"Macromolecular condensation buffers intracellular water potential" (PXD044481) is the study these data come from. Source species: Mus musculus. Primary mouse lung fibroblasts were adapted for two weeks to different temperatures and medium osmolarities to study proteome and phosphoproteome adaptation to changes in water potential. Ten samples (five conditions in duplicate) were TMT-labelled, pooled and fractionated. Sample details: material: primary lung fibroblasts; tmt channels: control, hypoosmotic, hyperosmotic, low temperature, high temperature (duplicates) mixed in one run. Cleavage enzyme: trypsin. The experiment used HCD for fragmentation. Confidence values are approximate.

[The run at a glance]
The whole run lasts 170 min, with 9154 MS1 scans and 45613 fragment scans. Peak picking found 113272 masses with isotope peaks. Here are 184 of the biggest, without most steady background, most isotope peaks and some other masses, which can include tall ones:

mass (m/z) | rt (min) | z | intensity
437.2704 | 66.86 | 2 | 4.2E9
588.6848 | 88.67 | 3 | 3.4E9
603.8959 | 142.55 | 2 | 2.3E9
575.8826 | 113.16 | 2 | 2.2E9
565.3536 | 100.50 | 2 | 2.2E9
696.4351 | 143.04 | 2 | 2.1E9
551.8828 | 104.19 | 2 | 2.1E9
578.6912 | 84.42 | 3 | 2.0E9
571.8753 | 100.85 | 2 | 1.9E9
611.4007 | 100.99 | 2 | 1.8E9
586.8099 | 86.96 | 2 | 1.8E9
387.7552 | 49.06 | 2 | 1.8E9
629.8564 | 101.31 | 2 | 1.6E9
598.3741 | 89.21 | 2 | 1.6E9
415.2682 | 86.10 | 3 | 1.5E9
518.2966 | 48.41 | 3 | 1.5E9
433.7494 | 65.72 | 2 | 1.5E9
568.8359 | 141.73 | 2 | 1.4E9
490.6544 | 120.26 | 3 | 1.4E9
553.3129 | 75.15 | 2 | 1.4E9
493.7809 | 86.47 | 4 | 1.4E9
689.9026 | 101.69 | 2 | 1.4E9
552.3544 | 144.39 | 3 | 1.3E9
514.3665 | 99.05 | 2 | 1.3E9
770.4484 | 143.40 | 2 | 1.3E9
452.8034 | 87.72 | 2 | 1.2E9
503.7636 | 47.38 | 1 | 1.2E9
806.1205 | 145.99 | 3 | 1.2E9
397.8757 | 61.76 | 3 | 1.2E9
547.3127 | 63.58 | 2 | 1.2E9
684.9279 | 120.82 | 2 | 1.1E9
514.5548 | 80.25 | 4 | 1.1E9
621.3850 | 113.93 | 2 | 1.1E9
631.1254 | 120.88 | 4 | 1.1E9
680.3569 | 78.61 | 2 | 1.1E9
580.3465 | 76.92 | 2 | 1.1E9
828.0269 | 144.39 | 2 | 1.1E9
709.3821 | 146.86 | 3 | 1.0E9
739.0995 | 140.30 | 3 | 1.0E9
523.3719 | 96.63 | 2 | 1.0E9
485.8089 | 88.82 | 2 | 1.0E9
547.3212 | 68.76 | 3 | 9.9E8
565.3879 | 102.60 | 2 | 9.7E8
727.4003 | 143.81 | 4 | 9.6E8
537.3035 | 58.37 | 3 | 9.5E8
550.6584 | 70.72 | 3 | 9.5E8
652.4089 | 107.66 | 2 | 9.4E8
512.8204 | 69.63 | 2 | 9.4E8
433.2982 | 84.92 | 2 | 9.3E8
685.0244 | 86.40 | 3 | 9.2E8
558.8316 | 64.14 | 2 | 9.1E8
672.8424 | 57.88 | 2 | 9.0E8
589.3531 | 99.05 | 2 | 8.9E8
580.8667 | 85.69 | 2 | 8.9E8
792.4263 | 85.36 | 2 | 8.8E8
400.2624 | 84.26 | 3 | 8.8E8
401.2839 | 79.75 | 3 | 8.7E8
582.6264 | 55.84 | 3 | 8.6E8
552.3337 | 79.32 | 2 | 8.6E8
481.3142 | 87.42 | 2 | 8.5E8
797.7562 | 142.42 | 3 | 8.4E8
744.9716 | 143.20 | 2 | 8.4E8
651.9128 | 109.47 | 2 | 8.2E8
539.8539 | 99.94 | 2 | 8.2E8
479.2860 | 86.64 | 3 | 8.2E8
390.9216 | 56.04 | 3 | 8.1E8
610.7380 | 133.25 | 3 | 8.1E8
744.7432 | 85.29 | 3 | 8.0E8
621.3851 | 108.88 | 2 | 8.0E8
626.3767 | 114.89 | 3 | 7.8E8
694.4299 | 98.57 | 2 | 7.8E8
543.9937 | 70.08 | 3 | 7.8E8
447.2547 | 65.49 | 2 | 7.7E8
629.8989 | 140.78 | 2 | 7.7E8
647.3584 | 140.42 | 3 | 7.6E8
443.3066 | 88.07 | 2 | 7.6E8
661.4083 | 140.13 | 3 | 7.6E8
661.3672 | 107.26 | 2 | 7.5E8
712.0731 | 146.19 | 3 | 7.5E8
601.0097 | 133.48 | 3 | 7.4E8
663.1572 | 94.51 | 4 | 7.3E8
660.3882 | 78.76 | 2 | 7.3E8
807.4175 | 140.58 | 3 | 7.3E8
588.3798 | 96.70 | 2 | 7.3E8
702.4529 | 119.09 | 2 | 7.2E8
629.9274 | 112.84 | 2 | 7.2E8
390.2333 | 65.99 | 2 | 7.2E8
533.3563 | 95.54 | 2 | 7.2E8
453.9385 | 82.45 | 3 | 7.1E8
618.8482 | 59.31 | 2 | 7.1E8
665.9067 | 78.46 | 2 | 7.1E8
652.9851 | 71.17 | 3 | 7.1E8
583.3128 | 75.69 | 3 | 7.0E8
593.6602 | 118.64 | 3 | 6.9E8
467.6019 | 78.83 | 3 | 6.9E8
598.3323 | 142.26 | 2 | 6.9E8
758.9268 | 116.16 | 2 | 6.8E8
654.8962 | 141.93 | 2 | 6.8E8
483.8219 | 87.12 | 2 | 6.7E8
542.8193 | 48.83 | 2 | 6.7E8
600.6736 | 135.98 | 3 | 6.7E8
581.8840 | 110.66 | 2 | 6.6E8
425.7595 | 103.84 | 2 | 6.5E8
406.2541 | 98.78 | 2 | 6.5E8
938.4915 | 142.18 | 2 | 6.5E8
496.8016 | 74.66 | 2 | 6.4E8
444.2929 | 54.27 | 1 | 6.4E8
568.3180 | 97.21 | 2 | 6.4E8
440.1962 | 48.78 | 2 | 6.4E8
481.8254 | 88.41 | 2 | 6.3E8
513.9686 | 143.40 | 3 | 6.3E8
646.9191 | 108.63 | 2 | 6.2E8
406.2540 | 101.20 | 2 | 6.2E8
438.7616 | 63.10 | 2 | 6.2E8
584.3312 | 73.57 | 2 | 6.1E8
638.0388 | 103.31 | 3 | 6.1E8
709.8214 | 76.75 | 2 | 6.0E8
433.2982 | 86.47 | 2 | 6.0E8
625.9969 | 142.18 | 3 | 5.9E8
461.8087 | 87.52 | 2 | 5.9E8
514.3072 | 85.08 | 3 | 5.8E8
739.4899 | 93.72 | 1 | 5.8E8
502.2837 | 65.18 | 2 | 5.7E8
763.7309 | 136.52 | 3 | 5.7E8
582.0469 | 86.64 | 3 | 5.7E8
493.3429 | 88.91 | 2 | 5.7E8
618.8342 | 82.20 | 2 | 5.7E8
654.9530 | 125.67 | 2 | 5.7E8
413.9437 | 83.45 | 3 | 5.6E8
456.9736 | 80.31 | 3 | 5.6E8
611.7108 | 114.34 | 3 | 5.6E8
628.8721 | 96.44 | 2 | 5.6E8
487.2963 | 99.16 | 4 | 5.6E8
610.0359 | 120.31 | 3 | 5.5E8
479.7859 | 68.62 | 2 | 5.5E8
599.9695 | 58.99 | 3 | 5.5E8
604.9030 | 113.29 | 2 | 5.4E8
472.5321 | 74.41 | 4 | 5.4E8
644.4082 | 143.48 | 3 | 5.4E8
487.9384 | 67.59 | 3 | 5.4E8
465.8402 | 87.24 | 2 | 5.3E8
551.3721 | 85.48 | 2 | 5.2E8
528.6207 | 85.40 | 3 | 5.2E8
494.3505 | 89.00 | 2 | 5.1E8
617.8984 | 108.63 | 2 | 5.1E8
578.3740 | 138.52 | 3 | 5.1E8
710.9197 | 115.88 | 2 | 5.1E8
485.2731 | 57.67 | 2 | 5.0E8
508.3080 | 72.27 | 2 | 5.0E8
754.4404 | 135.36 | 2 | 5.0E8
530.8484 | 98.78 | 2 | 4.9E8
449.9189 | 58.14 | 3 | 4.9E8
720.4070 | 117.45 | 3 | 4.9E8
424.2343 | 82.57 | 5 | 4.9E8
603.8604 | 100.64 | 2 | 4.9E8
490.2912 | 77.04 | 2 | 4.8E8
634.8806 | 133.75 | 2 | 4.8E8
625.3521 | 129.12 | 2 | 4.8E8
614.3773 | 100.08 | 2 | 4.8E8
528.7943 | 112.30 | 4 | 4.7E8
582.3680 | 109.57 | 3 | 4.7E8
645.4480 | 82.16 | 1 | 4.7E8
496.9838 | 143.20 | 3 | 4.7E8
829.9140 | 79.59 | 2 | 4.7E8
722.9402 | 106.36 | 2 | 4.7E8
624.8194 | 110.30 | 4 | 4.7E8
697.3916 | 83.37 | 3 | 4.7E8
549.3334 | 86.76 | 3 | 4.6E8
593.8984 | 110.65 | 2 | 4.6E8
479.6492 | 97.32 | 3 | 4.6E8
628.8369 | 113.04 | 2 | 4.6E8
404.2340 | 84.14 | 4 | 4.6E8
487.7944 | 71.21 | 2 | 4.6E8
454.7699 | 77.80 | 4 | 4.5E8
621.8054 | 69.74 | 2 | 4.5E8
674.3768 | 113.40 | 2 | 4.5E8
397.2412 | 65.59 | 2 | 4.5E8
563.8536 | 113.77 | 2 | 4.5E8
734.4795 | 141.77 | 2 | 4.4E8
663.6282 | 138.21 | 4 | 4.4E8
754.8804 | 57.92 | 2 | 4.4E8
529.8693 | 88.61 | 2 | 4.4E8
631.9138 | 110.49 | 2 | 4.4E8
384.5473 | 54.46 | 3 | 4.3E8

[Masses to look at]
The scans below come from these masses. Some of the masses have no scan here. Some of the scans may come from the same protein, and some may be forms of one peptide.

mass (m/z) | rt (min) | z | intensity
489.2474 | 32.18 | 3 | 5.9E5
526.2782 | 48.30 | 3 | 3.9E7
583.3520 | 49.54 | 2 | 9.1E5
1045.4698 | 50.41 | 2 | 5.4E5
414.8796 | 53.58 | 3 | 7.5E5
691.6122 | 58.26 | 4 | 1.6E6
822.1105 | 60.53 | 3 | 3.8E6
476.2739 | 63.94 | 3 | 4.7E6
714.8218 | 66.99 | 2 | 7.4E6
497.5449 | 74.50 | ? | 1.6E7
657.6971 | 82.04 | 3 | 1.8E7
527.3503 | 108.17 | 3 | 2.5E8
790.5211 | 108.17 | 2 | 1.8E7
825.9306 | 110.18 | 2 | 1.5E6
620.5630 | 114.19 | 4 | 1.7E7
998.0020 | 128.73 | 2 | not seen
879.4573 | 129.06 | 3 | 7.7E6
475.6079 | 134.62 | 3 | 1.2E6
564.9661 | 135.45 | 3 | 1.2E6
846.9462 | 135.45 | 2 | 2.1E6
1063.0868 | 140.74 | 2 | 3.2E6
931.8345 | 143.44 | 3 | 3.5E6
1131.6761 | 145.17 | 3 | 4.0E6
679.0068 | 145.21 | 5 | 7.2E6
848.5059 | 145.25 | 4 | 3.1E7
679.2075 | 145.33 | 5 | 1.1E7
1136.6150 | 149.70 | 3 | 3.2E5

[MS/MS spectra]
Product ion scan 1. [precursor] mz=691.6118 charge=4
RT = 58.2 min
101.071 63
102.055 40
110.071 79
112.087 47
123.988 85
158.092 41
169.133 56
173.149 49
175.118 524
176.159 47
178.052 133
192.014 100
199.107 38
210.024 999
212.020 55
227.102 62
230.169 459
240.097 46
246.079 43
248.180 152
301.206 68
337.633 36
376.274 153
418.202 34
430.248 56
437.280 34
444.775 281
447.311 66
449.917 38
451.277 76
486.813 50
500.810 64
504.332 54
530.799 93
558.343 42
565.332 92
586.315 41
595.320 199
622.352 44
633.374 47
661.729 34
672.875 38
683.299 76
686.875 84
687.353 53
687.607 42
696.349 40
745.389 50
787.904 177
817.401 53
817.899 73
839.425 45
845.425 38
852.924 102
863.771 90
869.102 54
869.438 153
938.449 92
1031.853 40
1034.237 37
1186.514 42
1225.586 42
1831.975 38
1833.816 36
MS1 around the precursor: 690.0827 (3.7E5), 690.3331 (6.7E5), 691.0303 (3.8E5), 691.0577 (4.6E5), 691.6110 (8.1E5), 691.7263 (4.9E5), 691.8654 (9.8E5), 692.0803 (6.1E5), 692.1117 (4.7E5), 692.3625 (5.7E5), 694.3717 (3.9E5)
Match: [TMT6plex]-AENK[TMT6plex]VENESDEGDK[TMT6plex]IQDR
How sure: almost certain, 99%
Runners-up: none found
Protein: SWI/SNF complex subunit SMARCC1 (Smarcc1, P97496)
Peak labels:
immonium Q 101.071
immonium E 102.055
immonium R-NH3 112.087
y1-NH3 158.092
y1 175.118
cleaved tag 230.169
b1 301.206
y3 418.202
b2 430.248
y5 2+ 444.775
b4 2+ 451.277
b5 2+ 500.810
y7 2+ 530.799
b6 2+ 565.332
y8-H2O 2+ 586.315
y8 2+ 595.320
b7 2+ 622.352
b8 2+ 686.875
prec-NH3 4+ 687.353
prec-NH3 4+ isotope 687.607
y10 2+ 696.349
b10 2+ 787.904
y12 2+ 817.899
b17 3+ 863.771
b13 2+ 938.449

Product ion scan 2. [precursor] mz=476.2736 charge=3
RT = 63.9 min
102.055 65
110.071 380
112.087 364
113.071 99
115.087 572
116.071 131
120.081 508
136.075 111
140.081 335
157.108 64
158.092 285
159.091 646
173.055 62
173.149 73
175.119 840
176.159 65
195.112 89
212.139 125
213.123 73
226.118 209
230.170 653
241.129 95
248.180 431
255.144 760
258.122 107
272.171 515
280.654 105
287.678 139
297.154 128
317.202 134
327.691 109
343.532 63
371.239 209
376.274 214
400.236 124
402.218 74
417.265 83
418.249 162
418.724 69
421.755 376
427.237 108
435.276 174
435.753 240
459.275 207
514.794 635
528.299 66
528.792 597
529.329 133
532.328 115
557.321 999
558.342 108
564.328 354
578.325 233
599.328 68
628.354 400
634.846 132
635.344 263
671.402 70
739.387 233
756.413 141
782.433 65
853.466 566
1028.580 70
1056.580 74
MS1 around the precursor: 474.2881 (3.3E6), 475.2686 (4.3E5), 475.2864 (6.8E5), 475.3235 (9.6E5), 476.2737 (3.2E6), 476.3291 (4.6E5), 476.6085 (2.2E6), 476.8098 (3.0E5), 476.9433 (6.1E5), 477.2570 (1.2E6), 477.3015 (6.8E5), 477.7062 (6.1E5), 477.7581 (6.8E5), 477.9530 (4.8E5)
Match: [TMT6plex]-STRPQAWVPR
How sure: almost certain, 99%
Runners-up: none found
Protein: PHD finger protein 14 (Phf14, Q9D4H9)
Peak labels:
immonium R-NH3 112.087
y1-H2O 157.108
y1-NH3 158.092
immonium W 159.091
y1 175.119
internal-PQ 226.118
cleaved tag 230.170
y2-NH3 255.144
internal-AW 258.122
y2 272.171
b3 2+ 287.678
internal-PQA 297.154
b1 317.202
b4-NH3 2+ 327.691
y3 371.239
b5 2+ 400.236
b2 418.249
y7-NH3 2+ 418.724
y7 2+ 427.237
b6 2+ 435.753
b7 2+ 528.792
y4 557.321
b8 2+ 578.325
y5 628.354
b4 671.402
y6-NH3 739.387
y6 756.413
b5-NH3 782.433
y7 853.466
a7 1028.580
b7 1056.580

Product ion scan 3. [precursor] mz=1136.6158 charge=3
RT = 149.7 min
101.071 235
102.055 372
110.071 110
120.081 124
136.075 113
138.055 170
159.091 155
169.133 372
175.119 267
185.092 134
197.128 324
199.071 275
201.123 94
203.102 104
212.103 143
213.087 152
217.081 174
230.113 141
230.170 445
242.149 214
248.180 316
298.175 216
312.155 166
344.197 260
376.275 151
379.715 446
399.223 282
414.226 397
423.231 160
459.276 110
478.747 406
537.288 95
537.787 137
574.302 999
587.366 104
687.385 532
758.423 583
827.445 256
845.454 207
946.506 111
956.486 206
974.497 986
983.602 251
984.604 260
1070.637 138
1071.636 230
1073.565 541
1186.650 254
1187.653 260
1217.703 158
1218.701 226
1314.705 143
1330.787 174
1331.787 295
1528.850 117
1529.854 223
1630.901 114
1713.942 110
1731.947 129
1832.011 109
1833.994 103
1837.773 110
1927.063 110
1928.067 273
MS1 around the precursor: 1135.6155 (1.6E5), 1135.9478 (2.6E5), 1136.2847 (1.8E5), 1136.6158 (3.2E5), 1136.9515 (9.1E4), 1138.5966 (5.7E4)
Match: [TMT6plex]-SAADIASEVLQTPVTM[Oxidation]TDLFSPVSIWLLR via the M+2 peak
How sure: more likely than not, 80%
Runners-up: [TMT6plex]-SAADIASEVLQTP[Oxidation]VTMTDLFSPVSIWLLR via the M+2 peak (less likely, 20%)
The site of the modification is ambiguous.
Protein: UDP-glucuronosyltransferase 1A7 (Ugt1a7, Q6ZQM8)
Peak labels (best match):
immonium Q 101.071
immonium E 102.055
immonium F 120.081
immonium W 159.091
internal-PV-CO 169.133
y1 175.119
internal-SP 185.092
internal-PV 197.128
internal-SE-H2O 199.071
internal-VT 201.123
internal-QT-H2O 212.103
internal-SE 217.081
internal-QT 230.113
cleaved tag 230.170
internal-LQ 242.149
internal-TPV 298.175
internal-TPVT 399.223
b3 459.276
b4 574.302
y4 587.366
b5 687.385
b6 758.423
b7-H2O 827.445
b7 845.454
a8 946.506
b8-H2O 956.486
b8 974.497
y8 983.602
y8 isotope 984.604
y9 1070.637
y9 isotope 1071.636
b9 1073.565
b10 1186.650
b10 isotope 1187.653
y10 1217.703
y10 isotope 1218.701
b11 1314.705
y11 1330.787
y11 isotope 1331.787
y13-H2O 1528.850
y13-H2O isotope 1529.854
y17-CH4SO 1927.063
y17-CH4SO isotope 1928.067

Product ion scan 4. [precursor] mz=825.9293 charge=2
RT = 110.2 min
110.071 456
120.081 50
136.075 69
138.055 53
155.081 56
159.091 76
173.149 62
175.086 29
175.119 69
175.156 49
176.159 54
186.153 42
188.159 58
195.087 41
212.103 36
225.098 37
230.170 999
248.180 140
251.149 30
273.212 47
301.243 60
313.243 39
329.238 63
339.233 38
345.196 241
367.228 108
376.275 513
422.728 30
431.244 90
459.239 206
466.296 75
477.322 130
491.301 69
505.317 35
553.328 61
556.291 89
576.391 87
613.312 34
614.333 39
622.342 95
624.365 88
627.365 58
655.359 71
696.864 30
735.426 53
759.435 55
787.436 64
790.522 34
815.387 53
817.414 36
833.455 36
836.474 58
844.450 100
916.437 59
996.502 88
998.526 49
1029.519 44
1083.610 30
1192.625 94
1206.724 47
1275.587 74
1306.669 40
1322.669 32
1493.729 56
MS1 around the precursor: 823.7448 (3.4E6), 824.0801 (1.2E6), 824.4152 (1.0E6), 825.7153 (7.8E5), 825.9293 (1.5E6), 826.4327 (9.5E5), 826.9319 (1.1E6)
Match: [TMT6plex]-DNPVC[Carbamidomethyl]TLMDK[TMT6plex]
How sure: almost certain, 99%
Runners-up: none found
Protein: T-complex protein 11-like protein 2 (Tcp11l2, Q8K1H7)
Peak labels:
cleaved tag 230.170
b1 345.196
y1 376.275
a2 431.244
b2 459.239
y2 491.301
b3 556.291
y3 622.342
a4 627.365
b4 655.359
y4 735.426
b5 815.387
prec-NH3 2+ 817.414
y5 836.474
b6 916.437
y6 996.502
b7 1029.519
y8 1192.625
b9 1275.587
y9 1306.669

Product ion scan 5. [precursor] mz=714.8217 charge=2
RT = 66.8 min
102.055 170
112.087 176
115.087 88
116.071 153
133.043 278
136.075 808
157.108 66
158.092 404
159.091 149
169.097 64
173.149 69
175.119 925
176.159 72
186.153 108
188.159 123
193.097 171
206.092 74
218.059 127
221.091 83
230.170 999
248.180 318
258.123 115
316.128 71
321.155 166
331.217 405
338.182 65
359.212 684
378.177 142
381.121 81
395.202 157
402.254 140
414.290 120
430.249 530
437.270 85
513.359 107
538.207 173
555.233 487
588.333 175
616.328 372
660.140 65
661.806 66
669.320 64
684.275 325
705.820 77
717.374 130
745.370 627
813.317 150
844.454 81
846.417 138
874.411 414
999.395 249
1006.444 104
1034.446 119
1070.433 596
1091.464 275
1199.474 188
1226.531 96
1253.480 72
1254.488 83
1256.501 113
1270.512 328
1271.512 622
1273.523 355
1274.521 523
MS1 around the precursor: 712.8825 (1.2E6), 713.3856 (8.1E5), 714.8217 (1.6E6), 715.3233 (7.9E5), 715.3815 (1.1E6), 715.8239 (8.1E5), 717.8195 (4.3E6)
Match: [TMT6plex]-EAWEEC[Carbamidomethyl]GYR
How sure: almost certain, 99%
Runners-up: none found
Protein: Uridine diphosphate glucose pyrophosphatase NUDT14 (Nudt14, Q9D142)
Peak labels:
immonium E 102.055
immonium R-NH3 112.087
immonium C(cam) 133.043
immonium Y 136.075
y1-H2O 157.108
y1-NH3 158.092
immonium W 159.091
y1 175.119
internal-GY-CO 193.097
internal-C[Carbamidomethyl]G 218.059
internal-GY 221.091
cleaved tag 230.170
internal-AW 258.123
internal-WE 316.128
y2-NH3 321.155
a1 331.217
y2 338.182
b1 359.212
y3-NH3 378.177
internal-C[Carbamidomethyl]GY 381.121
y3 395.202
a2 402.254
b2 430.249
y4-NH3 538.207
y4 555.233
a3 588.333
b3 616.328
y5 684.275
prec-H2O 2+ 705.820
a4 717.374
b4 745.370
y6 813.317
a5 846.417
b5 874.411
y7 999.395
a6 1006.444
b6 1034.446
y8 1070.433
b7 1091.464

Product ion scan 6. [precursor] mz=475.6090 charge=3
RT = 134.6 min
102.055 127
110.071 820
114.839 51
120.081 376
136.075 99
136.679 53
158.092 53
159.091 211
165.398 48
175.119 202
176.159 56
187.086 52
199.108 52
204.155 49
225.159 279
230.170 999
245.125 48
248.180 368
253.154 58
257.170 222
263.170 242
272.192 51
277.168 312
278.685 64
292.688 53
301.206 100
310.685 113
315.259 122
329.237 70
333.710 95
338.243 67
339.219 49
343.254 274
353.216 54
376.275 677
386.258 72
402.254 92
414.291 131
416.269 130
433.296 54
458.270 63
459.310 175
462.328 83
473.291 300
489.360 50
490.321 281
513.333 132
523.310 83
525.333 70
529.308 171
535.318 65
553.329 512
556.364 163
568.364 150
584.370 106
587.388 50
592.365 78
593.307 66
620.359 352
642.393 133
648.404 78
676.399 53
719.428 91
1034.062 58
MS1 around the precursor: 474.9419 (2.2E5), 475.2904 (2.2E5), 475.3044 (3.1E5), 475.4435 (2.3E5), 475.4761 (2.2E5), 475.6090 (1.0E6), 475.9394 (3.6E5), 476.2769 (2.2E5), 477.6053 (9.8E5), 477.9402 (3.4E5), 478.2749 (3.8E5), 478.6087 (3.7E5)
Match: [TMT6plex]-TAAFVLAM[Oxidation]LSR
How sure: almost certain, 99%
Runners-up: none found
Protein: ATP-dependent RNA helicase DDX19A (Ddx19a, Q61655) (or a close relative)
Peak labels:
immonium F 120.081
y1-NH3 158.092
y1 175.119
cleaved tag 230.170
y2-NH3 245.125
b2 402.254
y4-CH4SO 458.270
b3 473.291
y5-CH4SO 529.308
a4 592.365
y5 593.307
b4 620.359
y6-CH4SO 642.393
b5 719.428

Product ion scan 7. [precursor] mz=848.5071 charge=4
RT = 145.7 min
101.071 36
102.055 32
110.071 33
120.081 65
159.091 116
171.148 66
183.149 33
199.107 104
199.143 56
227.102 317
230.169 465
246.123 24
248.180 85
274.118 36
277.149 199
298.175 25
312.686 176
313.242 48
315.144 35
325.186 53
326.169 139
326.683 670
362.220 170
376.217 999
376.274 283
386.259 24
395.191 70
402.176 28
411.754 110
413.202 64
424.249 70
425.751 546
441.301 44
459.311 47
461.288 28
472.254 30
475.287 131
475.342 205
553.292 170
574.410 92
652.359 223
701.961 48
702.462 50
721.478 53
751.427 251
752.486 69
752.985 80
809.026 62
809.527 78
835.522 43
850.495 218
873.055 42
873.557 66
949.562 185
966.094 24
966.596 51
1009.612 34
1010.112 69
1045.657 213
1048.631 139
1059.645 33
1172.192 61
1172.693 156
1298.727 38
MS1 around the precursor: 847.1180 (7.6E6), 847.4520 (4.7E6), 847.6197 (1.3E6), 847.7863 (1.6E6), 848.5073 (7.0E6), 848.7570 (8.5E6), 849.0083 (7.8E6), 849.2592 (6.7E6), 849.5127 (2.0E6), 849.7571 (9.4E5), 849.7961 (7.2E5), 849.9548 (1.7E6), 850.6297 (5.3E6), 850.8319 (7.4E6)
Match: [TMT6plex]-GHEVVVVVPEVSWQLTK[TMT6plex]PLNFVVK[TMT6plex]
How sure: almost certain, 99%
Runners-up: none found
Protein: UDP-glucuronosyltransferase 1A7 (Ugt1a7, Q6ZQM8)
Peak labels:
immonium Q 101.071
immonium E 102.055
immonium H 110.071
immonium F 120.081
immonium W 159.091
internal-VV-CO 171.148
internal-PE-CO 199.107
internal-VV 199.143
internal-PE 227.102
cleaved tag 230.169
internal-SW-CO 246.123
internal-SW 274.118
b3 2+ 277.149
internal-WQ 315.144
internal-PLN 325.186
internal-VPE 326.169
b4 2+ 326.683
b5 2+ 376.217
y1 376.274
internal-SWQ 402.176
internal-PEVS 413.202
b2 424.249
b6 2+ 425.751
internal-TK[TMT6plex]-H2O 441.301
internal-TK[TMT6plex] 459.311
internal-PLNF 472.254
b7 2+ 475.287
y2 475.342
b3 553.292
y3 574.410
b4 652.359
y8 2+ 701.961
y8 2+ isotope 702.462
y4 721.478
b5 751.427
y9 2+ 752.486
y9 2+ isotope 752.985
y10 2+ 809.026
y10 2+ isotope 809.527
y5 835.522
b6 850.495
y11 2+ 873.055
y11 2+ isotope 873.557
b7 949.562
y12 2+ 966.094
y12 2+ isotope 966.596
y13 2+ 1009.612
y13 2+ isotope 1010.112
y7 1045.657
b8 1048.631
y16 2+ 1172.192
y16 2+ isotope 1172.693

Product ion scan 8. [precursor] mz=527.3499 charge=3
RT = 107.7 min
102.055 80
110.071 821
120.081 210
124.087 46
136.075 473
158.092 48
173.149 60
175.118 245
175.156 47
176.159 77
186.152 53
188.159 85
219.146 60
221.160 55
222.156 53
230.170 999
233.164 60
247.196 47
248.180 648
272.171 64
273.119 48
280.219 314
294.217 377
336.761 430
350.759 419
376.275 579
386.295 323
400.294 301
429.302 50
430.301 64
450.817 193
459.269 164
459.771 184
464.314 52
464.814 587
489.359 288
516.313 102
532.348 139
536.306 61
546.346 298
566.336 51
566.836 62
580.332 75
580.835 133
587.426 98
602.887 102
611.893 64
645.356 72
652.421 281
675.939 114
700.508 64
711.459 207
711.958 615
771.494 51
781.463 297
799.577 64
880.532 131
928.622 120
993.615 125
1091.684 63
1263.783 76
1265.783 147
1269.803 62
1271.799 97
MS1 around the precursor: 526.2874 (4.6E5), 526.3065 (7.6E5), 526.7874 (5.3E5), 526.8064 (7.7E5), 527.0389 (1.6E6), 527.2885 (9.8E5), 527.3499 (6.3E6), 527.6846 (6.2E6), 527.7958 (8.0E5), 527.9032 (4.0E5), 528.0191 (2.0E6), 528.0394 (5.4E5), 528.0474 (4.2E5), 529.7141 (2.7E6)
Match: [TMT6plex]-K[TMT6plex]LVEYLK[TMT6plex]
How sure: almost certain, 99%
Runners-up: none found
Protein: UDP-glucuronosyltransferase 1A7 (Ugt1a7, Q6ZQM8) (or a close relative)
Peak labels:
immonium E 102.055
immonium Y 136.075
cleaved tag 230.170
b1 2+ 294.217
b2 2+ 350.759
y1 376.275
b3 2+ 400.294
b4 2+ 464.814
y2 489.359
b5 2+ 546.346
b1 587.426
b6 2+ 602.887
y3 652.421
b2 700.508
y4 781.463
b3 799.577
y5 880.532
b4 928.622
y6 993.615
b5 1091.684

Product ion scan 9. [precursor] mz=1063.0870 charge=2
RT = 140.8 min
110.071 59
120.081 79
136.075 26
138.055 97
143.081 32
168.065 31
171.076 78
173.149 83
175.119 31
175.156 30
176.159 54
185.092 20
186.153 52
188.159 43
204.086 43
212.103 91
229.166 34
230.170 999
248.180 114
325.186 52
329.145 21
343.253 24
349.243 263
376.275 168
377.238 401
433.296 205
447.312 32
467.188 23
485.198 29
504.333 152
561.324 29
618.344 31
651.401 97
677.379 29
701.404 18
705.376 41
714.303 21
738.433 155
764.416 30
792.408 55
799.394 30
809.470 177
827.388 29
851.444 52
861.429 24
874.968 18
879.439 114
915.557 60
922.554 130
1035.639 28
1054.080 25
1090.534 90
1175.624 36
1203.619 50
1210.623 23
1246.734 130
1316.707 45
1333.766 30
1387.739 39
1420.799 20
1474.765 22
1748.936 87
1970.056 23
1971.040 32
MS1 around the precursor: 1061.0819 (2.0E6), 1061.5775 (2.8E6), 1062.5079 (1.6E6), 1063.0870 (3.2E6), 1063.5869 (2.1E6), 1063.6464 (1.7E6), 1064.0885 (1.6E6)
Match: [TMT6plex]-FPSGSSSPNILASFAGK[TMT6plex]
How sure: almost certain, 99%
Runners-up: none found
Protein: Coiled-coil domain-containing protein 80 (Ccdc80, Q8R2G6)
Peak labels:
immonium F 120.081
internal-PS 185.092
internal-PN 212.103
cleaved tag 230.170
internal-PNI 325.186
internal-PSGS 329.145
a1 349.243
y1 376.275
b1 377.238
y2 433.296
y3 504.333
b3 561.324
b4 618.344
y4 651.401
a5 677.379
b5 705.376
y5 738.433
a6 764.416
b6 792.408
y6 809.470
a7 851.444
b7-H2O 861.429
y16 2+ 874.968
b7 879.439
y7 922.554
y8 1035.639
prec-H2O 2+ 1054.080
b9 1090.534
a10 1175.624
b10 1203.619
y10 1246.734
b11 1316.707
y11 1333.766
b12 1387.739
y12 1420.799
b13 1474.765
y16 1748.936

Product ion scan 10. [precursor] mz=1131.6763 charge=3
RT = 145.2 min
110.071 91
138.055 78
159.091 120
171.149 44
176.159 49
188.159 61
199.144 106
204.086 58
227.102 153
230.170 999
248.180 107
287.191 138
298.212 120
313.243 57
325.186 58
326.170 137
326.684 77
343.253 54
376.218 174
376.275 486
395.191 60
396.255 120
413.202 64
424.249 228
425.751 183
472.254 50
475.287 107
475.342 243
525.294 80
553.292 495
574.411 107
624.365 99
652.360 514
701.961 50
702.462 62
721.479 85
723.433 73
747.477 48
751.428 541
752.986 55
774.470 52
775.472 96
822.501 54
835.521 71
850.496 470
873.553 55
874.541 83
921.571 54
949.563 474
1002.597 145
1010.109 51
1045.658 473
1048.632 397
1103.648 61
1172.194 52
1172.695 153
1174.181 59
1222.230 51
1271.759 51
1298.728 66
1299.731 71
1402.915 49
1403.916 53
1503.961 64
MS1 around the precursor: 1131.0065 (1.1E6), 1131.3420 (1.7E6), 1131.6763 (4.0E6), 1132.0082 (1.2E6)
Match: [TMT6plex]-GHEVVVVVPEVSWQLTK[TMT6plex]PLNFVVK[TMT6plex] via the M+2 peak
How sure: more likely than not, 80%
Runners-up: [TMT6plex]-GHEVVVVVPEVSWQ[Deamidated]LTK[TMT6plex]PLNFVVK[TMT6plex] via the M+1 peak (less likely, 20%)
Deamidation and a 13C precursor both add about 1 Da.
Protein: UDP-glucuronosyltransferase 1A7 (Ugt1a7, Q6ZQM8)
Peak labels (best match):
immonium H 110.071
immonium W 159.091
internal-VV-CO 171.149
internal-VV 199.144
internal-PE 227.102
cleaved tag 230.170
b1 287.191
internal-VVV 298.212
internal-PLN 325.186
internal-VPE 326.170
b4 2+ 326.684
b5 2+ 376.218
y1 376.275
a2 396.255
internal-PEVS 413.202
b2 424.249
b6 2+ 425.751
internal-PLNF 472.254
b7 2+ 475.287
y2 475.342
a3 525.294
b3 553.292
y3 574.411
a4 624.365
b4 652.360
y8 2+ 701.961
y8 2+ isotope 702.462
y4 721.479
a5 723.433
b5 751.428
a6 822.501
y5 835.521
b6 850.496
a7 921.571
b7 949.563
y7 1045.658
b8 1048.632
y16 2+ 1172.194
y16 2+ isotope 1172.695
y8 1402.915
y8 isotope 1403.916
y9 1503.961

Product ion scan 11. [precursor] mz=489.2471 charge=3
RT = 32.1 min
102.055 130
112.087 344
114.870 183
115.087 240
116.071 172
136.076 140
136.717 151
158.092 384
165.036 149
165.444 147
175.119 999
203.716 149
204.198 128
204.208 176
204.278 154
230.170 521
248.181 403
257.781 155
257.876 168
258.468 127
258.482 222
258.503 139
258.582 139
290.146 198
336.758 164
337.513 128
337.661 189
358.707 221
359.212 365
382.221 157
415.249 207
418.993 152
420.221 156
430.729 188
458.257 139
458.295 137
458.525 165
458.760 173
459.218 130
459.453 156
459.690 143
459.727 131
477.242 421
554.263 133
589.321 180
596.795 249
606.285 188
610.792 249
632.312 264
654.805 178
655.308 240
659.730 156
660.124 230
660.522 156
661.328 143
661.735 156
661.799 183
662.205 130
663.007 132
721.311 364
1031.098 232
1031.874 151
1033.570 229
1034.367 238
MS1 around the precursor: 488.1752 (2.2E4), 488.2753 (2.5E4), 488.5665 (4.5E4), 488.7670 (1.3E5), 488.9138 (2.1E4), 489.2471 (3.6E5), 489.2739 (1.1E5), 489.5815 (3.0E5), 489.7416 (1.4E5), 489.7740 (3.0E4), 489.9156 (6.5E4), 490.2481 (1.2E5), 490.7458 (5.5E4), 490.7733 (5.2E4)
Match: [TMT6plex]-EMVRDEGSSAR
How sure: almost certain, 99%
Runners-up: none found
Protein: Coiled-coil domain-containing protein 80 (Ccdc80, Q8R2G6)
Peak labels:
immonium E 102.055
immonium R-NH3 112.087
y1-NH3 158.092
y1 175.119
cleaved tag 230.170
b1 359.212
y4 420.221
b5 2+ 430.729
y5 477.242
y10 2+ 554.263
b3 589.321
y6 606.285
b9 2+ 610.792
y7 721.311

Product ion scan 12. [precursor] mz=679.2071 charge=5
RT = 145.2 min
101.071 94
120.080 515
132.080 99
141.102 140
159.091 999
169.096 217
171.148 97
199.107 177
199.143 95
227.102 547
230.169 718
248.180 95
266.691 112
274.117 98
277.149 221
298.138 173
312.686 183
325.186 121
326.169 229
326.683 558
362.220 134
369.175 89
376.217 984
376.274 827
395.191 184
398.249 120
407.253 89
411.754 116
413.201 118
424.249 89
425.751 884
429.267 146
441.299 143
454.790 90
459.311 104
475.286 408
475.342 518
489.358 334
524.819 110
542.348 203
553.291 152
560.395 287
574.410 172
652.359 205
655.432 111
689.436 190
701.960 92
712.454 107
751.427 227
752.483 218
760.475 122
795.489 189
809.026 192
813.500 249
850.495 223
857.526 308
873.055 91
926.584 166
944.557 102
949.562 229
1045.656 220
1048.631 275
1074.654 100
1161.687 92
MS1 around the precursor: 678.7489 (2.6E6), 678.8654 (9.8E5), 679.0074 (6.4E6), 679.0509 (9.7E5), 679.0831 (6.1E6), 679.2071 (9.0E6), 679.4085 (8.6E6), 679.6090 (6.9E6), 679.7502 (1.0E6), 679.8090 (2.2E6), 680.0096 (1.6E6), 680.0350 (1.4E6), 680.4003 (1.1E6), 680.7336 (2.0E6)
Match: [TMT6plex]-GHEVVVVVPEVSWQLTK[TMT6plex]PLNFVVK[TMT6plex] via the M+1 peak
How sure: almost certain, 99%
Runners-up: none found
Protein: UDP-glucuronosyltransferase 1A7 (Ugt1a7, Q6ZQM8)
Peak labels:
immonium Q 101.071
immonium F 120.080
immonium W 159.091
internal-VV-CO 171.148
internal-PE-CO 199.107
internal-VV 199.143
internal-PE 227.102
cleaved tag 230.169
internal-SW 274.117
b3 2+ 277.149
internal-PLN 325.186
internal-VPE 326.169
b4 2+ 326.683
b5 2+ 376.217
y1 376.274
internal-PEVS 413.201
b2 424.249
b6 2+ 425.751
internal-TK[TMT6plex]-H2O 441.299
internal-TK[TMT6plex] 459.311
b7 2+ 475.286
y2 475.342
b8 2+ 524.819
b3 553.291
y3 574.410
b4 652.359
y8 2+ 701.960
b5 751.427
y9 2+ 752.483
y10 2+ 809.026
b6 850.495
y11 2+ 873.055
b7 949.562
y7 1045.656
b8 1048.631

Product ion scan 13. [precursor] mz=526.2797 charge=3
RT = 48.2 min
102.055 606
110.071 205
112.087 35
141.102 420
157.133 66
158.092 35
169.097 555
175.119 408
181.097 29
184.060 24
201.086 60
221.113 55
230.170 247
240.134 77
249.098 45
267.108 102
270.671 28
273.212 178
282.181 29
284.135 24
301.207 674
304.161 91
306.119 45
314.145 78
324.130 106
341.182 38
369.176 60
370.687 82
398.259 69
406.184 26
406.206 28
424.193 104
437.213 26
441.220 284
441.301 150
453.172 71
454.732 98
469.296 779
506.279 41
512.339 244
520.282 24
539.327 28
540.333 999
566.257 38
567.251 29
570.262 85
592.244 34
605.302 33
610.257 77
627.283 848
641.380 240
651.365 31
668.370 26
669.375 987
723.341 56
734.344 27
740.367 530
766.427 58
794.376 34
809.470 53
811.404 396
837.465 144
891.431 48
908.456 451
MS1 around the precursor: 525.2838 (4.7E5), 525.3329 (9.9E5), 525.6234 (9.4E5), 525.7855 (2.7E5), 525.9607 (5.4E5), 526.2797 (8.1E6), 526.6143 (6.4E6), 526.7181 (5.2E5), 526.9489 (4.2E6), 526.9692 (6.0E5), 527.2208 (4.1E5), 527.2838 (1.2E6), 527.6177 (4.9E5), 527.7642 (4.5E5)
Match: [TMT6plex]-APAAEPAIGEHER
How sure: almost certain, 99%
Runners-up: none found
Protein: CCAAT/enhancer-binding protein beta (Cebpb, P28033)
Peak labels:
immonium E 102.055
immonium H 110.071
immonium R-NH3 112.087
internal-PA-CO 141.102
y1-NH3 158.092
internal-PA 169.097
y1 175.119
internal-AE 201.086
y3 2+ 221.113
cleaved tag 230.170
internal-PAA 240.134
internal-EH-H2O 249.098
internal-EH 267.108
a1 273.212
internal-PAI 282.181
b1 301.207
y2 304.161
internal-GEH-H2O 306.119
y5 2+ 314.145
internal-GEH 324.130
internal-PAAE 369.176
y6 2+ 370.687
b2 398.259
y7 2+ 406.206
y3-NH3 424.193
internal-IGEH 437.213
y3 441.220
a3 441.301
internal-GEHE 453.172
y8 2+ 454.732
b3 469.296
a4 512.339
b4 540.333
y4 570.262
internal-PAIGEH 605.302
y5-NH3 610.257
y5 627.283
a5 641.380
b5-H2O 651.365
b5 669.375
y6-NH3 723.341
y6 740.367
b6 766.427
y7-NH3 794.376
a7 809.470
y7 811.404
b7 837.465
y8-NH3 891.431
y8 908.456

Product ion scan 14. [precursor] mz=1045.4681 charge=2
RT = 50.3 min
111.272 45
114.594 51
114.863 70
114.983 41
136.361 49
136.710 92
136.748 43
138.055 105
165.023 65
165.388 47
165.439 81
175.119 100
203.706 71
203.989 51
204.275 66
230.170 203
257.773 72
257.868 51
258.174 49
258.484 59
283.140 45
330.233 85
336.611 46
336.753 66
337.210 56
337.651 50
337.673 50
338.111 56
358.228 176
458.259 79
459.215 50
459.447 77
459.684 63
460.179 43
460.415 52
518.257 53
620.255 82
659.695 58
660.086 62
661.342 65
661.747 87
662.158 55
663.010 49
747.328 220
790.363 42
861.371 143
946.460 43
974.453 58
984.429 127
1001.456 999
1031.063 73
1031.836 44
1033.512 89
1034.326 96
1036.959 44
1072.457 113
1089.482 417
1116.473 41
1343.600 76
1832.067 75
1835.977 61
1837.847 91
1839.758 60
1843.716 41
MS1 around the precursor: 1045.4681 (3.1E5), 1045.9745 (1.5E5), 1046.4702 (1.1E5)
Match: not identified

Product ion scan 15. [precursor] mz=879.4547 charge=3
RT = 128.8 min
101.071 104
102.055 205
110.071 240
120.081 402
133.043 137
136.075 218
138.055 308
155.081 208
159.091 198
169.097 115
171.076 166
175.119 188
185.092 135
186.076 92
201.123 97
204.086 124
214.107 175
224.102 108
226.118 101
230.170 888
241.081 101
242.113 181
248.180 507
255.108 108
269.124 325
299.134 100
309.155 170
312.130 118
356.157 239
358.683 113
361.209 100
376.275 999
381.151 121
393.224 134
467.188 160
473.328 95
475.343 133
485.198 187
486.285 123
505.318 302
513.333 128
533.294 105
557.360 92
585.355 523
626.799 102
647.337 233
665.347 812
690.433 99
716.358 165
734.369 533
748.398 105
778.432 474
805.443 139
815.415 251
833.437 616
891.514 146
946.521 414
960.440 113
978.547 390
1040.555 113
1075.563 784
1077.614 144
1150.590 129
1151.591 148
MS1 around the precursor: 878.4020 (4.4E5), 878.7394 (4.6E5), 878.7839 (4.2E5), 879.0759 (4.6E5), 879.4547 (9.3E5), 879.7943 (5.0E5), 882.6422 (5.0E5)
Match: [TMT6plex]-MTANSVLEPGNSEVSLIC[Carbamidomethyl]EK[TMT6plex]
How sure: almost certain, 99%
Runners-up: none found
Protein: RNA-binding protein Ro60 (RO60, O08848)
Peak labels:
immonium E 102.055
immonium C(cam) 133.043
internal-PG 155.081
internal-SL 201.123
cleaved tag 230.170
internal-PGN 269.124
internal-PGNS 356.157
b1 361.209
y1 376.275
internal-PGNSE 485.198
y2 505.318
b3 533.294
b4 647.337
y3 665.347
b5-H2O 716.358
b5 734.369
y4 778.432
a6 805.443
b6 833.437
y5 891.514
b7 946.521
y6 978.547
b8 1075.563
y7 1077.614

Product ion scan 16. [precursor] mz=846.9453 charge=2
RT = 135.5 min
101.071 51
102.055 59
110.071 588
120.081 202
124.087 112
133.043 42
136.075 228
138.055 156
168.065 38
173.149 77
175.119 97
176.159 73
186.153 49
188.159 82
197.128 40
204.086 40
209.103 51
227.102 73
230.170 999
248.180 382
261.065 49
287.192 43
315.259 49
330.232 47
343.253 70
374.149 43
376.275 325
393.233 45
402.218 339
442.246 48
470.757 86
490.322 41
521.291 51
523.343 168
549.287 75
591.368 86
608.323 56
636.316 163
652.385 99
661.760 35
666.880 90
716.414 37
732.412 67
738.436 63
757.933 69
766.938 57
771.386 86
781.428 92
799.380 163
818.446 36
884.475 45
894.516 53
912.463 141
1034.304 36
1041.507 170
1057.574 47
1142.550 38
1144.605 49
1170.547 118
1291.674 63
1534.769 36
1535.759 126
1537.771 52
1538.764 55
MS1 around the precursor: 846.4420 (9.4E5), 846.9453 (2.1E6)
Match: [TMT6plex]-GDFSYLEEFK[TMT6plex]
How sure: almost certain, 99%
Runners-up: none found
Protein: Spatacsin (Spg11, Q3UHA3)
Peak labels:
immonium E 102.055
immonium F 120.081
immonium Y 136.075
cleaved tag 230.170
b1 287.192
y1 376.275
b2 402.218
a3 521.291
y2 523.343
b3 549.287
a4 608.323
b4 636.316
y3 652.385
a5 771.386
y4 781.428
b5 799.380
a6 884.475
y5 894.516
b6 912.463
b7 1041.507
y6 1057.574
a8 1142.550
y7 1144.605
b8 1170.547
y8 1291.674

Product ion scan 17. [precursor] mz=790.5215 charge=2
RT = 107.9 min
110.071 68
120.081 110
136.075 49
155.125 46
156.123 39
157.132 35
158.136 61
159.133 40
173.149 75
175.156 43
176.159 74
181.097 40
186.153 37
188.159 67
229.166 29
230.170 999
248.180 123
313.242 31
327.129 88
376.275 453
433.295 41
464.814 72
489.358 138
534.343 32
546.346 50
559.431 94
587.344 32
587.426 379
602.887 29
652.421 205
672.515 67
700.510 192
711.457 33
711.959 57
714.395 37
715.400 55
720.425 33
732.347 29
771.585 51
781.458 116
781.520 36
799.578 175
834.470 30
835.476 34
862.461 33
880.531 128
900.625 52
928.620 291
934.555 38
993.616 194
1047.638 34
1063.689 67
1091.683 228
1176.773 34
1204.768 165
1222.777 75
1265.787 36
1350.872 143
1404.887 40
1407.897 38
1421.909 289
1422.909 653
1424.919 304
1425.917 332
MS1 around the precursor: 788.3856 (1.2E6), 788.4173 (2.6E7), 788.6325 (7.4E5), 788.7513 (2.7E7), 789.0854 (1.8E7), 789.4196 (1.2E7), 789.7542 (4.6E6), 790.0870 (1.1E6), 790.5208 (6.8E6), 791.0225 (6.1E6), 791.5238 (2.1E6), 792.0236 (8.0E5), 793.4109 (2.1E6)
The same neutral mass as scan 8, in a different charge state and at about the same time. Shared peaks include that scan's b5 2+, b6 2+, y1, y2, y3, y4, y5 and y6.
Match: [TMT6plex]-K[TMT6plex]LVEYLK[TMT6plex]
How sure: almost certain, 99%
Runners-up: none found
Protein: UDP-glucuronosyltransferase 1A7 (Ugt1a7, Q6ZQM8) (or a close relative)
Peak labels:
immonium Y 136.075
cleaved tag 230.170
y1 376.275
b4 2+ 464.814
y2 489.358
b5 2+ 546.346
a1 559.431
b1 587.426
b6 2+ 602.887
y3 652.421
a2 672.515
b2 700.510
a3 771.585
y4 781.458
prec-H2O 2+ 781.520
b3 799.578
y5 880.531
a4 900.625
b4 928.620
y6 993.616
a5 1063.689
b5 1091.683
a6 1176.773
b6 1204.768

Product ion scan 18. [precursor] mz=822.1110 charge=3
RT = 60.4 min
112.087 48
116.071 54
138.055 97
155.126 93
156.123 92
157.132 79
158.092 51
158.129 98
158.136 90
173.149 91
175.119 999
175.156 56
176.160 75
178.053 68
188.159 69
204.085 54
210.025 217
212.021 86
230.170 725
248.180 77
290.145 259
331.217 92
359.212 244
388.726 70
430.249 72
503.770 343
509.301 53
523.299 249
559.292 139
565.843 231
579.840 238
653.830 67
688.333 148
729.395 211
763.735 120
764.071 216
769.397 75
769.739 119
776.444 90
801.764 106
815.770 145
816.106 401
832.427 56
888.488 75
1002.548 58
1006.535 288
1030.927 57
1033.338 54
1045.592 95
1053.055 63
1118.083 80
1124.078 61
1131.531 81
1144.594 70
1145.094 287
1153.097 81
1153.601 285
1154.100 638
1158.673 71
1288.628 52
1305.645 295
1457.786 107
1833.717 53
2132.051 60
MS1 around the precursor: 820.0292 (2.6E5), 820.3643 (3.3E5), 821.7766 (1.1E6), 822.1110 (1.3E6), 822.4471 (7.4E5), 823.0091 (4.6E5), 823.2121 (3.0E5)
Match: [TMT6plex]-EAEEK[TMT6plex]LPSDTEK[TMT6plex]EDR via the M+1 peak
How sure: almost certain, 99%
Runners-up: none found
Protein: Reticulon-4 (Rtn4, Q99P72)
Peak labels:
immonium R-NH3 112.087
y1-NH3 158.092
y1 175.119
cleaved tag 230.170
y2 290.145
a1 331.217
b1 359.212
y4 2+ 388.726
b2 430.249
y6 2+ 503.770
b5 2+ 523.299
b3 559.292
b6 2+ 579.840
b4 688.333
b9 2+ 729.395
y4 776.444
prec-H2O 3+ 815.770
prec-NH3 3+ 816.106
y11 2+ 888.488
y6 1006.535
b5 1045.592
y14 2+ 1053.055
b14 2+ 1145.094
b6 1158.673
y9-NH3 1288.628
y9 1305.645
b9 1457.786

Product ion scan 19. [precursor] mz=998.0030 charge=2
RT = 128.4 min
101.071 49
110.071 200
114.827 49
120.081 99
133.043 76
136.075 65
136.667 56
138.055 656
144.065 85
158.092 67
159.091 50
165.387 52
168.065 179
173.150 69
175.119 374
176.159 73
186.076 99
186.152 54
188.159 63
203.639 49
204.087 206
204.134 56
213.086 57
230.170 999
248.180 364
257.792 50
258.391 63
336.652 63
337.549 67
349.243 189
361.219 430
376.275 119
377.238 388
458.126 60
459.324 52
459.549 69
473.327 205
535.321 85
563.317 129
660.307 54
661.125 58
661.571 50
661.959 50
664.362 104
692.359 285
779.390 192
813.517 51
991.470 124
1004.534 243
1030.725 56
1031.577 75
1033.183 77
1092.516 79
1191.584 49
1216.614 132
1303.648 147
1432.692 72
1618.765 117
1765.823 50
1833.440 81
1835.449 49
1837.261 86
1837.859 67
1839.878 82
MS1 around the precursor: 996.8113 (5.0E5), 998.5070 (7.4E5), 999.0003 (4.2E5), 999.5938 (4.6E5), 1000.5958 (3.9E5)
Match: [TMT6plex]-FWESPDTVSQLDSVR
How sure: almost certain, 99%
Runners-up: none found
Protein: SWI/SNF complex subunit SMARCC1 (Smarcc1, P97496)
Peak labels:
immonium Q 101.071
immonium F 120.081
y1-NH3 158.092
immonium W 159.091
y1 175.119
cleaved tag 230.170
a1 349.243
y3 361.219
b1 377.238
a2 535.321
b2 563.317
a3 664.362
b3 692.359
b4 779.390
b6 991.470
y9 1004.534
b7 1092.516
b8 1191.584
y11 1216.614
y12 1303.648
y13 1432.692
y14 1618.765

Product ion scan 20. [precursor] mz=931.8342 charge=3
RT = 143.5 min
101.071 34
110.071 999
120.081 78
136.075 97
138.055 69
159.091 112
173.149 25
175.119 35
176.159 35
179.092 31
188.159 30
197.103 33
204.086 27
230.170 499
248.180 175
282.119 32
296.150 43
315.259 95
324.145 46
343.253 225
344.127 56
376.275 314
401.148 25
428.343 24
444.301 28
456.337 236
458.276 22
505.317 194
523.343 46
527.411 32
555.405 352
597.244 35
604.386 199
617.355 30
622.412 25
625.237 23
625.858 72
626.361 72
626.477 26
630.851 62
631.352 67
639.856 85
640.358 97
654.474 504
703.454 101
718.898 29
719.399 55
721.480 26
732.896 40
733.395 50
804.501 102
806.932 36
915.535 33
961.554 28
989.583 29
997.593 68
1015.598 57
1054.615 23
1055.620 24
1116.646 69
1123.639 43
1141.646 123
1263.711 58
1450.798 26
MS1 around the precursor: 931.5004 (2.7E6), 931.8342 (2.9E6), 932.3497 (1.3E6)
Match: [TMT6plex]-LLVVPMDGSHWFTM[Oxidation]QTVVEK[TMT6plex] via the M+2 peak
How sure: almost certain, 98%
Runners-up: none found
Protein: UDP-glucuronosyltransferase 1A7 (Ugt1a7, Q6ZQM8)
Peak labels:
immonium Q 101.071
immonium H 110.071
immonium F 120.081
immonium W 159.091
cleaved tag 230.170
internal-GSH 282.119
internal-HW-CO 296.150
a1 315.259
internal-HW 324.145
b1 343.253
internal-PMD 344.127
y1 376.275
internal-PMDG 401.148
a2 428.343
b2 456.337
y2 505.317
a3 527.411
b3 555.405
y3 604.386
internal-PMDGSH 625.237
a4 626.477
b10-H2O 2+ 630.851
b10-H2O 2+ isotope 631.352
b10 2+ 639.856
b10 2+ isotope 640.358
b4 654.474
y4 703.454
b11 2+ 732.896
b11 2+ isotope 733.395
y5 804.501
y6-NH3 915.535
b7 997.593
y7-CH4SO 1015.598
b8 1054.615
b8 isotope 1055.620
y8-CH4SO 1116.646
b9-H2O 1123.639
b9 1141.646
y9-CH4SO 1263.711

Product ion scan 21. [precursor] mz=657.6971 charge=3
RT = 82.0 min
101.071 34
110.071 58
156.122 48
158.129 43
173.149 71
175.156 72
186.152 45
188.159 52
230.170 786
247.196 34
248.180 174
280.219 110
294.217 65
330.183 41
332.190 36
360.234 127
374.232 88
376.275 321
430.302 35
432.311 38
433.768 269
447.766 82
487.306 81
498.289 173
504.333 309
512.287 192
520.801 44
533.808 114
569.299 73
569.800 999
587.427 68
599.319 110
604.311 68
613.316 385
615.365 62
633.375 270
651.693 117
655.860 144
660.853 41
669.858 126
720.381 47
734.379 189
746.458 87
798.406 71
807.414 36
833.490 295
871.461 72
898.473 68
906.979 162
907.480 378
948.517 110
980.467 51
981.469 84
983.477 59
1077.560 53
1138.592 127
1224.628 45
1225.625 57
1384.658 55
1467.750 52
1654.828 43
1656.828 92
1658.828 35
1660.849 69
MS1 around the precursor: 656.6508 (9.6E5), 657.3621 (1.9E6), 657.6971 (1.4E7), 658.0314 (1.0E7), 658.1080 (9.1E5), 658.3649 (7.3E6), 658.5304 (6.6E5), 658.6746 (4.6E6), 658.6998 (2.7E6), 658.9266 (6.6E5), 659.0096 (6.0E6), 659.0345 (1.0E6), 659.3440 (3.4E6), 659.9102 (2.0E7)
Match: [TMT6plex]-K[TMT6plex]C[Carbamidomethyl]FEDSLEQK[TMT6plex]
How sure: almost certain, 99%
Runners-up: none found
Protein: Reticulon-4 (Rtn4, Q99P72)
Peak labels:
immonium Q 101.071
cleaved tag 230.170
b1 2+ 294.217
b2 2+ 374.232
y1 376.275
b3 2+ 447.766
y2-NH3 487.306
y2 504.333
b4 2+ 512.287
b5 2+ 569.800
b1 587.427
b6-H2O 2+ 604.311
b6 2+ 613.316
y3-H2O 615.365
y3 633.375
prec-H2O 3+ 651.693
b7-H2O 2+ 660.853
b7 2+ 669.858
b8 2+ 734.379
y4 746.458
b9 2+ 798.406
y5 833.490
y6 948.517
y7 1077.560
b5 1138.592
y8 1224.628
b6 1225.625
y9 1384.658
b8 1467.750

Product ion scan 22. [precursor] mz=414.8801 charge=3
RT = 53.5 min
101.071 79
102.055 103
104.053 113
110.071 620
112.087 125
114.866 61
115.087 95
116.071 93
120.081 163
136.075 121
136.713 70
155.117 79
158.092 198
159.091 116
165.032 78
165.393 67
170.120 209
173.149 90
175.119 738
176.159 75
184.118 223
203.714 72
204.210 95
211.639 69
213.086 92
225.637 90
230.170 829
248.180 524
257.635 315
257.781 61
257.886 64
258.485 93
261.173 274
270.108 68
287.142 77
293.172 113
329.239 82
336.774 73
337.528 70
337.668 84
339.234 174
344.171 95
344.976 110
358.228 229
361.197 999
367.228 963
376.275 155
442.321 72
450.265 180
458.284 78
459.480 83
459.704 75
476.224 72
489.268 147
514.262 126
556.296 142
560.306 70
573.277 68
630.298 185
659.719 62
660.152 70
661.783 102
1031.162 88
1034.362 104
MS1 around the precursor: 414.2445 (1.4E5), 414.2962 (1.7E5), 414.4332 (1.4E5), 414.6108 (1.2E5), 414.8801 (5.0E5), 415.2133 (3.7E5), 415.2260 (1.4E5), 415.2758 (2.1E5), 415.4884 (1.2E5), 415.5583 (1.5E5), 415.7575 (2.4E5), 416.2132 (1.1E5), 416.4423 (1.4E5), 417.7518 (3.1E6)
Match: [TMT6plex]-HM[Oxidation]VGPDWR
How sure: almost certain, 99%
Runners-up: none found
Protein: 5'-nucleotidase domain containing 2 (Nt5dc2, A0A2I3BR81)
Peak labels:
immonium M 104.053
immonium H 110.071
immonium R-NH3 112.087
y1-NH3 158.092
immonium W 159.091
y1 175.119
b1 2+ 184.118
internal-PD 213.086
cleaved tag 230.170
b2 2+ 257.635
internal-GPD 270.108
y4 2+ 287.142
a1 339.234
y2-NH3 344.171
y2 361.197
b1 367.228
b2-CH4SO 450.265
y3 476.224
b2 514.262
y4 573.277
y5 630.298

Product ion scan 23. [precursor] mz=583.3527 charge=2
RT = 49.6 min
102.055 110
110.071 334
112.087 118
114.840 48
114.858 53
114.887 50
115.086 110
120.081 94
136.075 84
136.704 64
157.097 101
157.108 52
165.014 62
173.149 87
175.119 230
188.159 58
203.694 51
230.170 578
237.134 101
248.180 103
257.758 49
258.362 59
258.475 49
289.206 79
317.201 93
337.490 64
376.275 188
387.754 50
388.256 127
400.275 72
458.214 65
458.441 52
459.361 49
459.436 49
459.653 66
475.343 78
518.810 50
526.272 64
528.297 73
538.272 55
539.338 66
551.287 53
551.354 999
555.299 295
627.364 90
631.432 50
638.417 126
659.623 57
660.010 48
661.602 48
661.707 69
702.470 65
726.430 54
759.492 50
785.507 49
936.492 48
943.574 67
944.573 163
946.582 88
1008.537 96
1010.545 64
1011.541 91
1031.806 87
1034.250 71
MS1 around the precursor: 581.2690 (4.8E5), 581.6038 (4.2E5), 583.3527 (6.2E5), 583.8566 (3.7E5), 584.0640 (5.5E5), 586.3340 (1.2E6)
Match: [TMT6plex]-SM[Oxidation]AGVVK[TMT6plex]
How sure: more likely than not, 80%
Runners-up: none found
Protein: Charged multivesicular body protein 1B1 (Chmp1b1, Q99LU0) (or a close relative), if the peptide is right
Peak labels:
cleaved tag 230.170
a1 289.206
b1 317.201
y1 376.275
y2 475.343
b4-CH4SO 528.297
prec-CH4SO 2+ 551.354
b5-CH4SO 627.364
y4 631.432
y5 702.470
b6-CH4SO 726.430
y6-CH4SO 785.507

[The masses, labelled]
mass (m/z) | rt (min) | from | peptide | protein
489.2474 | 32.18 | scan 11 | [TMT6plex]-EMVRDEGSSAR | Ccdc80
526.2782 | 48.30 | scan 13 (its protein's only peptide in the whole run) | [TMT6plex]-APAAEPAIGEHER | Cebpb (rests on one peptide)
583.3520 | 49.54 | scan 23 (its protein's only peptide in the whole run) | [TMT6plex]-SM[Oxidation]AGVVK[TMT6plex] (uncertain) | Chmp1b1 (or a close relative), if the peptide is right (rests on one peptide)
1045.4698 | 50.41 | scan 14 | unknown | -
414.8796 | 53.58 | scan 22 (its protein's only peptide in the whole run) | [TMT6plex]-HM[Oxidation]VGPDWR | Nt5dc2 (rests on one peptide)
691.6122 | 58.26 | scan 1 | [TMT6plex]-AENK[TMT6plex]VENESDEGDK[TMT6plex]IQDR | Smarcc1
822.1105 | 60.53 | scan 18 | [TMT6plex]-EAEEK[TMT6plex]LPSDTEK[TMT6plex]EDR via the M+1 peak | Rtn4
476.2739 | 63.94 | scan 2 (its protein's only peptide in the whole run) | [TMT6plex]-STRPQAWVPR | Phf14 (rests on one peptide)
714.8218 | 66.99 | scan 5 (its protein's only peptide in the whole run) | [TMT6plex]-EAWEEC[Carbamidomethyl]GYR | Nudt14 (rests on one peptide)
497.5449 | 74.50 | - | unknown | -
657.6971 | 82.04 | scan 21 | [TMT6plex]-K[TMT6plex]C[Carbamidomethyl]FEDSLEQK[TMT6plex] | Rtn4
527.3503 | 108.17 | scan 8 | [TMT6plex]-K[TMT6plex]LVEYLK[TMT6plex] | Ugt1a7 (or a close relative)
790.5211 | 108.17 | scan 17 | [TMT6plex]-K[TMT6plex]LVEYLK[TMT6plex] | Ugt1a7 (or a close relative)
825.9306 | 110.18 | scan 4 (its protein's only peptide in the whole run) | [TMT6plex]-DNPVC[Carbamidomethyl]TLMDK[TMT6plex] | Tcp11l2 (rests on one peptide)
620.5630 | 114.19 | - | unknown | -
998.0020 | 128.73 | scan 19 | [TMT6plex]-FWESPDTVSQLDSVR | Smarcc1
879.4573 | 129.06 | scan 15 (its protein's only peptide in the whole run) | [TMT6plex]-MTANSVLEPGNSEVSLIC[Carbamidomethyl]EK[TMT6plex] | RO60 (rests on one peptide)
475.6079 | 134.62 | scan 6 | [TMT6plex]-TAAFVLAM[Oxidation]LSR | Ddx19a (or a close relative)
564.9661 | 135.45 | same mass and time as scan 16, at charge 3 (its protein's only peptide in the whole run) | [TMT6plex]-GDFSYLEEFK[TMT6plex] | Spg11 (rests on one peptide)
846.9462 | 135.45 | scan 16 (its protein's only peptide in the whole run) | [TMT6plex]-GDFSYLEEFK[TMT6plex] | Spg11 (rests on one peptide)
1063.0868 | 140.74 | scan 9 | [TMT6plex]-FPSGSSSPNILASFAGK[TMT6plex] | Ccdc80
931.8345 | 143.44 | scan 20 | [TMT6plex]-LLVVPMDGSHWFTM[Oxidation]QTVVEK[TMT6plex] via the M+2 peak | Ugt1a7
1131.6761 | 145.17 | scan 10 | [TMT6plex]-GHEVVVVVPEVSWQLTK[TMT6plex]PLNFVVK[TMT6plex] via the M+2 peak (uncertain) | Ugt1a7
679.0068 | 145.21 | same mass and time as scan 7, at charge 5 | [TMT6plex]-GHEVVVVVPEVSWQLTK[TMT6plex]PLNFVVK[TMT6plex] | Ugt1a7
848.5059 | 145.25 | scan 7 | [TMT6plex]-GHEVVVVVPEVSWQLTK[TMT6plex]PLNFVVK[TMT6plex] | Ugt1a7
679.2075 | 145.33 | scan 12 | [TMT6plex]-GHEVVVVVPEVSWQLTK[TMT6plex]PLNFVVK[TMT6plex] via the M+1 peak | Ugt1a7
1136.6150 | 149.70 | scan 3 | [TMT6plex]-SAADIASEVLQTPVTM[Oxidation]TDLFSPVSIWLLR via the M+2 peak (site uncertain) | Ugt1a7

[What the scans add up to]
- Scans 1 and 19: 2 peptides of SWI/SNF complex subunit SMARCC1 (Smarcc1, P97496). These scans cover residues 41-55 and 792-809 of its 1104 residues.
- Scans 3, 7, 8, 10, 12, 17 and 20: 4 peptides of UDP-glucuronosyltransferase 1A7 (Ugt1a7, Q6ZQM8). These scans cover residues 28-47, 52-75, 133-139 and 227-255 of its 531 residues. 1 of the peptides could also come from a close relative.
- Scans 9 and 11: 2 peptides of Coiled-coil domain-containing protein 80 (Ccdc80, Q8R2G6). These scans cover residues 116-126 and 132-148 of its 949 residues.
- Scans 18 and 21: 2 peptides of Reticulon-4 (Rtn4, Q99P72). These scans cover residues 403-412 and 946-960 of its 1162 residues.